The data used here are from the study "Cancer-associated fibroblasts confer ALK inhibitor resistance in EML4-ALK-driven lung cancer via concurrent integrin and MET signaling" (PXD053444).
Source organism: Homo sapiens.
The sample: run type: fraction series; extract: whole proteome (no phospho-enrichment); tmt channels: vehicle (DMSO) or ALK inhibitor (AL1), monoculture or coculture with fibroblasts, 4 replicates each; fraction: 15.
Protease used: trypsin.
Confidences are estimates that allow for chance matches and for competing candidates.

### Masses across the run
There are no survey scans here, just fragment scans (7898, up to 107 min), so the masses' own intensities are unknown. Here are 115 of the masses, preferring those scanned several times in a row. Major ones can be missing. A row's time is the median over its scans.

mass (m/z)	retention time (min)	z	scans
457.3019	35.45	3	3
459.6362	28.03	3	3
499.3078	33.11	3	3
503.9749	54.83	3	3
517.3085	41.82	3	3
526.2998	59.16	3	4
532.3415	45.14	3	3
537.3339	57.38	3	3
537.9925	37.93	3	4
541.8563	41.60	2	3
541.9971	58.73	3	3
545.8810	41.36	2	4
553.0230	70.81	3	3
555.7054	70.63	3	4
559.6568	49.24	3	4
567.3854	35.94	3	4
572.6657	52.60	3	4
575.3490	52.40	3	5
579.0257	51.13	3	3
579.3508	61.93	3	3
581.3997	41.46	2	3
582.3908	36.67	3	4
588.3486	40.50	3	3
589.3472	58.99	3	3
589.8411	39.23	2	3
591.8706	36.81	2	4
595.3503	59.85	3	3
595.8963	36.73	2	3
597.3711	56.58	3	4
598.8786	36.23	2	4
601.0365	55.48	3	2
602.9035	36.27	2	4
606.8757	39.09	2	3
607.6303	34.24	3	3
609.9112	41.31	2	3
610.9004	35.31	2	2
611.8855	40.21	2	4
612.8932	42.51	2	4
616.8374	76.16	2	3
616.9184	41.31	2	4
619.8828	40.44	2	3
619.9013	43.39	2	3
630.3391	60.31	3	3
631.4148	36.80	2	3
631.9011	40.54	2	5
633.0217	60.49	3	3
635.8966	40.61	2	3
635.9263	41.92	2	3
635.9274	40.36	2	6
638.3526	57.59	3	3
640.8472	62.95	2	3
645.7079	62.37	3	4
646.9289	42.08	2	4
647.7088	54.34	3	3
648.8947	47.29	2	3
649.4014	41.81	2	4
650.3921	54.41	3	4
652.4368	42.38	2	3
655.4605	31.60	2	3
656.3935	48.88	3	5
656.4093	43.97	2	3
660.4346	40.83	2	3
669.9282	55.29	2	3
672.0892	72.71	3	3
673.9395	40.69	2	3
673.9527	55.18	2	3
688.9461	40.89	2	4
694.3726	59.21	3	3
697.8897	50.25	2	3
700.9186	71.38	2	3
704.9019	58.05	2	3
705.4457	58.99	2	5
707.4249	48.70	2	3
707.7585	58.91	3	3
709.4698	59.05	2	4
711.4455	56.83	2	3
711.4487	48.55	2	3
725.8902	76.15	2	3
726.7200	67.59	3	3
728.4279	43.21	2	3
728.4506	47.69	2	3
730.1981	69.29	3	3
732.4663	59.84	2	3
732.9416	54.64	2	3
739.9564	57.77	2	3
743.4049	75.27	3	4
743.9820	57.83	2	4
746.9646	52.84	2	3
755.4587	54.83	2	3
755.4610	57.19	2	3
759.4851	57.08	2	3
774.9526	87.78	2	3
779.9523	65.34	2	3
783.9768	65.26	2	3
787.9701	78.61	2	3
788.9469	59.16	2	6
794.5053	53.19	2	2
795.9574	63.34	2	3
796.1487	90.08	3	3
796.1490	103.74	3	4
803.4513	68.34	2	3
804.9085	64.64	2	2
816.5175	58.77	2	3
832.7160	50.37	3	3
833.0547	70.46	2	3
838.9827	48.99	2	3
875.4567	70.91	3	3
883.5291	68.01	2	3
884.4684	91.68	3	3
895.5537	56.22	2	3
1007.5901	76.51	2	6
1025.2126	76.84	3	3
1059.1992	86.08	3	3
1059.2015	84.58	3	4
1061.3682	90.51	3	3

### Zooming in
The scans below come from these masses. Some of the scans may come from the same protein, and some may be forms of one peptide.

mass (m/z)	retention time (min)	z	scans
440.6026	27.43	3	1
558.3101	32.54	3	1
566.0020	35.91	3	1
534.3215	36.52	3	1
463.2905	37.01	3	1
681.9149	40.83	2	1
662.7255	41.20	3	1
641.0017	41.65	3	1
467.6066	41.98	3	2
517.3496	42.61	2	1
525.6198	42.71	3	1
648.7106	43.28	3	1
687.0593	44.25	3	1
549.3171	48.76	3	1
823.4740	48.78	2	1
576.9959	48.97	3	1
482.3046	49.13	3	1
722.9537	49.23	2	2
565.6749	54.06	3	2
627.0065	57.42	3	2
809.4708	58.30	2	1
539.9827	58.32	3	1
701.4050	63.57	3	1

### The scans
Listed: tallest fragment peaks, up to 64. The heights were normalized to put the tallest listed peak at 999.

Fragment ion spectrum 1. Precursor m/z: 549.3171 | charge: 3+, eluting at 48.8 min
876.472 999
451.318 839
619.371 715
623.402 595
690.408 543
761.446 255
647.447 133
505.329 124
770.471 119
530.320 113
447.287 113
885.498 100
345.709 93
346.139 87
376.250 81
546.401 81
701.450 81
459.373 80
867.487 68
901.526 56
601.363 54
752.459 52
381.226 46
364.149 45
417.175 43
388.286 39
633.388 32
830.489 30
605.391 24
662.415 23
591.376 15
Interpreted peaks:
ion	m/z
y1	451.318
y3	623.402
y4	770.471
y5	885.498
b1	376.250
b2	447.287
b4	619.371
b5	690.408
b6	761.446
b7	876.472
y2-NH3	505.329
y3-H2O	605.391
y4-H2O	752.459
y5-H2O	867.487
b3-H2O	530.320
b4-H2O	601.363
a4	591.376
a5	662.415
DFT-H2O internal	346.139
DFT internal	364.149
Putative peptide: (+304.21)-AATAAADFTAK(+304.21) [99%]

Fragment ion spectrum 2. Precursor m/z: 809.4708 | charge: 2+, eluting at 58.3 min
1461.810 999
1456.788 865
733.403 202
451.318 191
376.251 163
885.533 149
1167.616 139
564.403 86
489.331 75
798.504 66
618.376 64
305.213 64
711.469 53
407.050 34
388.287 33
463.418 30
Interpreted peaks:
ion	m/z
y1	451.318
y2	564.403
y3	711.469
y4	798.504
y5	885.533
b1	376.251
b2	489.331
b3	618.376
b4	733.403
b8	1167.616
tag ion	305.213
Putative peptide: (+304.21)-ALEDSSFLK(+304.21) [99%]

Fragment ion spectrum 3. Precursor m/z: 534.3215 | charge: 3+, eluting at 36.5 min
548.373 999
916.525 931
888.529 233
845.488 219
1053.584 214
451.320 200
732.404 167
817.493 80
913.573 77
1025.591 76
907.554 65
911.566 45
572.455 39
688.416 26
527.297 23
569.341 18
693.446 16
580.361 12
Interpreted peaks:
ion	m/z
y1	451.320
y2	548.373
b5	569.341
b6	732.404
b7	845.488
b8	916.525
b9	1053.584
b9^2	527.297
a7	817.493
a8	888.529
a9	1025.591
Putative peptide: LDRLAYIAHPK(+304.21) [99%]

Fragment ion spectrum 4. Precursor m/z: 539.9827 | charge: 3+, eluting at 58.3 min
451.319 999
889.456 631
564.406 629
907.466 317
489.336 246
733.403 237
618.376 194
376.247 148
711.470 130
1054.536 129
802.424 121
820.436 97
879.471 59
The same neutral mass as scan 2, in a different charge state and at about the same time. The peaks in common include that scan's b1, b2, b3, b4, y1, y2 and y3.
Interpreted peaks:
ion	m/z
y1	451.319
y2	564.406
y3	711.470
b1	376.247
b2	489.336
b3	618.376
b4	733.403
b5	820.436
b6	907.466
b7	1054.536
b5-H2O	802.424
b6-H2O	889.456
a6	879.471
Putative peptide: (+304.21)-ALEDSSFLK(+304.21) [99%]

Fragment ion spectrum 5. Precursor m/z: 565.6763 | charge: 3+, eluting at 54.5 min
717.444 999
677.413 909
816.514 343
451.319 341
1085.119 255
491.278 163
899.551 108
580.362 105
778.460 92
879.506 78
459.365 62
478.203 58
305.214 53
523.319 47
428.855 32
Interpreted peaks:
ion	m/z
y1	451.319
y2	580.362
y3	677.413
y4	778.460
y5	879.506
b2	491.278
b4	717.444
b5	816.514
b6-H2O	899.551
tag ion	305.214
Putative peptide: (+304.21)-ADLIVTTPEK(+304.21) [99%]

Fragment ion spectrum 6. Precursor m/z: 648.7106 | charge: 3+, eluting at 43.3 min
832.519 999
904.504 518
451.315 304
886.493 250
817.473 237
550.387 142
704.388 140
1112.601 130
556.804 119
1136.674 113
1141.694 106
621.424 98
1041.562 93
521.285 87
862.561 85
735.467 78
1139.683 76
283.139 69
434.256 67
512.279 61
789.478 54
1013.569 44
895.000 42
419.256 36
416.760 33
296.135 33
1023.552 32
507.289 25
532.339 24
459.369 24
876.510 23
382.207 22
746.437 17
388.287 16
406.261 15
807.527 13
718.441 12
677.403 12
Interpreted peaks:
ion	m/z
y1	451.315
y2	550.387
y3	621.424
y4	735.467
y5	832.519
y5^2	416.760
b1	419.256
b2	532.339
b4	704.388
b5	817.473
b6	904.504
b7	1041.562
b7^2	521.285
b8	1112.601
b8^2	556.804
y4-NH3	718.441
b6-H2O	886.493
b7-H2O	1023.552
b7-H2O^2	512.279
a5	789.478
a6	876.510
a7	1013.569
APN internal	283.139
SHA internal	296.135
PNAV internal	382.207
Putative peptide: (+304.21)-NLDGISHAPNAVK(+304.21) [99%]

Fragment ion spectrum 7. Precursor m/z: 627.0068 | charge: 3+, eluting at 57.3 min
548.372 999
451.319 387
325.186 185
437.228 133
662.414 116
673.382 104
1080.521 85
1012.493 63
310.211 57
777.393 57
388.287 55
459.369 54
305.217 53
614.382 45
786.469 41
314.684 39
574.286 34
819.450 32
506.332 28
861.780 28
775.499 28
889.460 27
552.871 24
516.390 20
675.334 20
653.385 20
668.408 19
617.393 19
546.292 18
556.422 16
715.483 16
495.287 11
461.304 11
Interpreted peaks: none made
Putative peptide: unknown

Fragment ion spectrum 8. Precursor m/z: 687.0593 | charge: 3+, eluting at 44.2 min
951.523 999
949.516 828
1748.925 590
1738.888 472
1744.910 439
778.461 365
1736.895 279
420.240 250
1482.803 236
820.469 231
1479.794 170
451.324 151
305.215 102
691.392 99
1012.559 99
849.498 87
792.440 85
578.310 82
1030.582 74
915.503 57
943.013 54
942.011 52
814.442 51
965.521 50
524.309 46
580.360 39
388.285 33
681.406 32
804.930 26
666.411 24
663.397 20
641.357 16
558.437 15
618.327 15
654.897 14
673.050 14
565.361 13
Interpreted peaks:
ion	m/z
y2	580.360
y3	681.406
y4	778.461
y5	849.498
y6	1012.559
y12^2	820.469
b1	420.240
b3	578.310
b4	691.392
b5	792.440
b7^2	524.309
b9^2	641.357
b12^2	804.930
y3-H2O	663.397
b7-NH3	1030.582
tag ion	305.215
Putative peptide: (+304.21)-DGTITVRYAPTEK(+304.21) [99%]

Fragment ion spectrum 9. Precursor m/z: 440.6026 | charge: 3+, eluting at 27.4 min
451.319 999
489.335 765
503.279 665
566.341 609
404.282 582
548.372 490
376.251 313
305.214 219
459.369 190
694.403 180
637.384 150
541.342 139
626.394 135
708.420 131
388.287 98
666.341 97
Interpreted peaks:
ion	m/z
y1	451.319
y2	566.341
y3	637.384
y4	708.420
b1	404.282
b2	541.342
tag ion	305.214
Putative peptide: (+304.21)-VHAAADK(+304.21) [99%]

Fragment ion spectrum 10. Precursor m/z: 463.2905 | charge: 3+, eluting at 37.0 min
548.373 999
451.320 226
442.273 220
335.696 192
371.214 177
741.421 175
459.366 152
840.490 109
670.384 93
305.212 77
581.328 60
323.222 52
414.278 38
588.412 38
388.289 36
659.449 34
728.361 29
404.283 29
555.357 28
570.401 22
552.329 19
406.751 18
Interpreted peaks:
ion	m/z
y1	451.320
y2	548.373
b1	442.273
b2	555.357
b3	670.384
b3^2	335.696
b4	741.421
b4^2	371.214
b5	840.490
a1	414.278
tag ion	305.212
Putative peptide: (+304.21)-HLDAVPK(+304.21) [99%]

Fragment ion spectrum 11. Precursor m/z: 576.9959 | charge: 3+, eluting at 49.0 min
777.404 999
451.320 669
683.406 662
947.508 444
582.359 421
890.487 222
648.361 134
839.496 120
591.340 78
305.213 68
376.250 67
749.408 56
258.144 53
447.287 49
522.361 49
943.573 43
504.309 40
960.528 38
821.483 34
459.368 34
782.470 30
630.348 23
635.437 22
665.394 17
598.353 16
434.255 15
Interpreted peaks:
ion	m/z
y1	451.320
y2	582.359
y3	683.406
y4	782.470
y5	839.496
b1	376.250
b2	447.287
b3	504.309
b4	591.340
b5	648.361
b6	777.404
b7	890.487
b8	947.508
y3-H2O	665.394
y5-H2O	821.483
b5-H2O	630.348
a6	749.408
GVT internal	258.144
tag ion	305.213
Putative peptide: (+304.21)-AAGSGELGVTMK(+304.21) [99%]

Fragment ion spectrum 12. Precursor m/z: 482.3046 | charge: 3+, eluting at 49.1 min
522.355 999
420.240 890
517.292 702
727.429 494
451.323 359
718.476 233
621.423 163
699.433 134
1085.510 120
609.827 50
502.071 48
Interpreted peaks:
ion	m/z
y1	451.323
y2	522.355
y3	621.423
y4	718.476
b1	420.240
b2	517.292
b4	727.429
a4	699.433
Putative peptide: (+304.21)-DPPIPVAK(+304.21) [99%]

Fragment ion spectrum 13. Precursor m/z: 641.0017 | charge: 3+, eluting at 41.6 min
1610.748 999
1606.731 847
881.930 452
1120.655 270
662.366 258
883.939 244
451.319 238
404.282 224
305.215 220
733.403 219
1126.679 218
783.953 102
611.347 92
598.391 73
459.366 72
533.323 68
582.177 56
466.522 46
Interpreted peaks:
ion	m/z
y1	451.319
y2	611.347
b1	404.282
b2	533.323
b3	662.366
b4	733.403
tag ion	305.215
Putative peptide: (+304.21)-VEEAFNC(+57.02)RC(+57.02)K(+304.21) [98%]

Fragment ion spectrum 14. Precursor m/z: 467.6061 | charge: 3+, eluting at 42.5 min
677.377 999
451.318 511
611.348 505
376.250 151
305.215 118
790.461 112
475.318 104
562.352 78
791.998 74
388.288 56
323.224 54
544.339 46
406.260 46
Interpreted peaks:
ion	m/z
y1	451.318
y2	611.348
b1	376.250
b2	475.318
b3	562.352
b4	677.377
b5	790.461
b3-H2O	544.339
tag ion	305.215
Putative peptide: (+304.21)-AVSDIC(+57.02)K(+304.21) [99%]

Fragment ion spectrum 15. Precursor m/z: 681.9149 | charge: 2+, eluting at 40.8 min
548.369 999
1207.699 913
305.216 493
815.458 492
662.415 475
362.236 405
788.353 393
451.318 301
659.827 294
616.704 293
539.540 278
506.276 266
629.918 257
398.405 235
Interpreted peaks:
ion	m/z
y1	451.318
y2	548.369
y3	662.415
b1	362.236
b5	815.458
tag ion	305.216
Putative peptide: (+304.21)-GPLENPK(+304.21) [75%]

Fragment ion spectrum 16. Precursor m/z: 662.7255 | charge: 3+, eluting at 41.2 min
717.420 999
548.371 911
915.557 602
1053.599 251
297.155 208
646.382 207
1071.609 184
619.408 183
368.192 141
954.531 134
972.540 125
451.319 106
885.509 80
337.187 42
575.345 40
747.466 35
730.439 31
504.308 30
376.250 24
Interpreted peaks:
ion	m/z
y1	451.319
y2	548.371
y3	619.408
y4	747.466
y6	915.557
b1	376.250
b2	504.308
b3	575.345
b4	646.382
b5	717.420
b7	885.509
b8	972.540
b9	1071.609
y4-NH3	730.439
b8-H2O	954.531
b9-H2O	1053.599
PAQ internal	297.155
PAQA internal	368.192
Putative peptide: (+304.21)-AQAAAPASVPAQAPK(+304.21) [99%]

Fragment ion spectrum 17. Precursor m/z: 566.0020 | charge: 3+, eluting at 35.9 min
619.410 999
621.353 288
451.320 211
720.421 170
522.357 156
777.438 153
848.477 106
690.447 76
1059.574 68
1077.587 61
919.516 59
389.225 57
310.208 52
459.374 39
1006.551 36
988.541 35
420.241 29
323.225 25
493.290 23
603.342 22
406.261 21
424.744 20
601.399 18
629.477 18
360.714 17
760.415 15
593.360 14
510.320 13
Interpreted peaks:
ion	m/z
y1	451.320
y2	522.357
y3	619.410
y3^2	310.208
y4	690.447
b1	406.261
b2	493.290
b3	621.353
b4	720.421
b5	777.438
b6	848.477
b7	919.516
b8	1006.551
b9	1077.587
y3-H2O	601.399
b3-H2O	603.342
b5-NH3	760.415
b8-H2O	988.541
b9-H2O	1059.574
a3	593.360
Putative peptide: (+304.21)-TSQVGAASAPAK(+304.21) [99%]

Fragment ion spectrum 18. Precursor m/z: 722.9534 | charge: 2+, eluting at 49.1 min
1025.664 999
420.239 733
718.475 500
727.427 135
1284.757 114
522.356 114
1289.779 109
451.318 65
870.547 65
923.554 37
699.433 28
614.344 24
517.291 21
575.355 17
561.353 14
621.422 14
Same neutral mass as scan 12, at another charge and at about the same time. Recurring here: that scan's b1, b2, b4, y1, y2, y3 and y4.
Interpreted peaks:
ion	m/z
y1	451.318
y2	522.356
y3	621.422
y4	718.475
y7	1025.664
b1	420.239
b2	517.291
b3	614.344
b4	727.427
b6	923.554
a4	699.433
PPIPVA internal	575.355
Putative peptide: (+304.21)-DPPIPVAK(+304.21) [99%]

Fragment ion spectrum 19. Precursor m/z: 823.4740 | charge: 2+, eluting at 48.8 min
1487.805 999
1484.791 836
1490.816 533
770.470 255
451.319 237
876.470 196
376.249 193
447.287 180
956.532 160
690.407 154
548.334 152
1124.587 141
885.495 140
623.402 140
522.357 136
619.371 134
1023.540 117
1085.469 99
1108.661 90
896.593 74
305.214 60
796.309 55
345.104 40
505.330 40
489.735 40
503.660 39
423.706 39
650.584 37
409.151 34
Same neutral mass as scan 1, at another charge and at about the same time. Recurring here: scan 1's b2, b4, b5, b7, y1, y3, y4 and y5.
Interpreted peaks:
ion	m/z
y1	451.319
y2	522.357
y3	623.402
y4	770.470
y5	885.495
y6	956.532
b1	376.249
b2	447.287
b3	548.334
b4	619.371
b5	690.407
b7	876.470
b8	1023.540
b9	1124.587
y2-NH3	505.330
tag ion	305.214
Putative peptide: (+304.21)-AATAAADFTAK(+304.21) [99%]

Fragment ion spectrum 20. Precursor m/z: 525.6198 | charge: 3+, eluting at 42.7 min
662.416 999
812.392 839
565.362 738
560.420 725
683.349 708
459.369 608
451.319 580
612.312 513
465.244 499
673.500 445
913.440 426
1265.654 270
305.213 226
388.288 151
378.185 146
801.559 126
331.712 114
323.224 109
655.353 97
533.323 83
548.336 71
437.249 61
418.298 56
Interpreted peaks:
ion	m/z
y1	451.319
y2	565.362
y3	662.416
y3^2	331.712
b1	465.244
b2	612.312
b3	683.349
b4	812.392
b5	913.440
y2-NH3	548.336
a1	437.249
a3	655.353
tag ion	305.213
Putative peptide: (+304.21)-C(+57.02)FAETPNK(+304.21) [99%]

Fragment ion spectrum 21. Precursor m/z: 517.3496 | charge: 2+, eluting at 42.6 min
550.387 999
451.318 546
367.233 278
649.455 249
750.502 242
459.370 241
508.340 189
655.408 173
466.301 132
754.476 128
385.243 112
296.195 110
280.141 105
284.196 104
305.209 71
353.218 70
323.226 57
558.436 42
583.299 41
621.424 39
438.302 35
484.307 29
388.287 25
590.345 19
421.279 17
Interpreted peaks:
ion	m/z
y1	451.318
y2	550.387
y3	649.455
y4	750.502
b3	284.196
b4	385.243
b5	484.307
b4-H2O	367.233
b5-H2O	466.301
p-H2O^2	508.340
Putative peptide: AVLTVVK(+304.21) [95%]

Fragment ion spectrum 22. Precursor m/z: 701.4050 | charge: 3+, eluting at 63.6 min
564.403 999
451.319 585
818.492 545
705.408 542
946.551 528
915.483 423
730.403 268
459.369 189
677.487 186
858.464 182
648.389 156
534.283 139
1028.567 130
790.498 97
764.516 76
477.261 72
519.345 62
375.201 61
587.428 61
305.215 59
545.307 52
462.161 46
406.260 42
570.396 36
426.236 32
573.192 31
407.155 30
Interpreted peaks:
ion	m/z
y1	451.319
y2	564.403
y3	677.487
y4	764.516
b1	406.260
b2	519.345
b3	648.389
b4	705.408
b5	818.492
b6	946.551
a5	790.498
QYD internal	407.155
tag ion	305.215
Putative peptide: (+304.21)-TLEGIQYDNSILK(+304.21) [99%]

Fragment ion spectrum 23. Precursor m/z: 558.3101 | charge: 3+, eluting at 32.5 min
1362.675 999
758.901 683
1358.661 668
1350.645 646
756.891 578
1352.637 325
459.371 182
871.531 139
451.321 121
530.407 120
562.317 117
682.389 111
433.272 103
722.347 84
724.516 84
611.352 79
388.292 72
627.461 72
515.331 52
Interpreted peaks:
ion	m/z
y1	451.321
y2	611.352
y3	682.389
b1	433.272
b2	562.317
b3	722.347
Putative peptide: (+304.21)-QEC(+57.02)LRAC(+57.02)K(+304.21) [90%]

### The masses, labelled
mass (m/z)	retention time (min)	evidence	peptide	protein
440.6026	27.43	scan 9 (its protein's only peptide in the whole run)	(+304.21)-VHAAADK(+304.21)	CCNT1 (rests on one peptide)
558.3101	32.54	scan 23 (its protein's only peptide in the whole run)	(+304.21)-QEC(+57.02)LRAC(+57.02)K(+304.21)	TFPI (rests on one peptide)
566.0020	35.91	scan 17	(+304.21)-TSQVGAASAPAK(+304.21)	TCOF1
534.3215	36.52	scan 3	LDRLAYIAHPK(+304.21)	RPL29
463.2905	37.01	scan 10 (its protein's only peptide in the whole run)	(+304.21)-HLDAVPK(+304.21)	EPG5 (rests on one peptide)
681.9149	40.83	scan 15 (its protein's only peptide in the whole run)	(+304.21)-GPLENPK(+304.21) (uncertain)	TFB2M, if the peptide is right (rests on one peptide)
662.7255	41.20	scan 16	(+304.21)-AQAAAPASVPAQAPK(+304.21)	RPL29
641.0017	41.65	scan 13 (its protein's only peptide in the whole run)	(+304.21)-VEEAFNC(+57.02)RC(+57.02)K(+304.21)	THOP1 (rests on one peptide)
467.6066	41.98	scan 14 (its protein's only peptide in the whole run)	(+304.21)-AVSDIC(+57.02)K(+304.21)	FERMT2 (or a close relative) (rests on one peptide)
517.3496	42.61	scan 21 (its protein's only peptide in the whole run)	AVLTVVK(+304.21)	PALM2AKAP2 (rests on one peptide)
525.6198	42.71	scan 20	(+304.21)-C(+57.02)FAETPNK(+304.21)	EFTUD2
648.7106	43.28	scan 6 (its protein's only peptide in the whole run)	(+304.21)-NLDGISHAPNAVK(+304.21)	GGH (rests on one peptide)
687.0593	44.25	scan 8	(+304.21)-DGTITVRYAPTEK(+304.21)	FLNC
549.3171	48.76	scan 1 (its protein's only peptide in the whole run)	(+304.21)-AATAAADFTAK(+304.21)	STRAP (rests on one peptide)
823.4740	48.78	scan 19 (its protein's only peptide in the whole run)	(+304.21)-AATAAADFTAK(+304.21)	STRAP (rests on one peptide)
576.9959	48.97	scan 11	(+304.21)-AAGSGELGVTMK(+304.21)	FLNB
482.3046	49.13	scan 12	(+304.21)-DPPIPVAK(+304.21)	PDIA4
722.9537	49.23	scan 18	(+304.21)-DPPIPVAK(+304.21)	PDIA4
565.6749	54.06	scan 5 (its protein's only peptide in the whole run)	(+304.21)-ADLIVTTPEK(+304.21)	ASCC3 (rests on one peptide)
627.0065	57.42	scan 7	no label	-
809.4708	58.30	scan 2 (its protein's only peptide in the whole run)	(+304.21)-ALEDSSFLK(+304.21)	LMO7 (rests on one peptide)
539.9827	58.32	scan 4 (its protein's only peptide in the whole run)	(+304.21)-ALEDSSFLK(+304.21)	LMO7 (rests on one peptide)
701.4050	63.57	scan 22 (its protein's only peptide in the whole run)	(+304.21)-TLEGIQYDNSILK(+304.21)	IKBIP (rests on one peptide)

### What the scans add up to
- Scans 3 and 16: 2 peptides of Large ribosomal subunit protein eL29 (RPL29, P47914). These scans cover residues 93-103 and 135-149 of its 159 residues.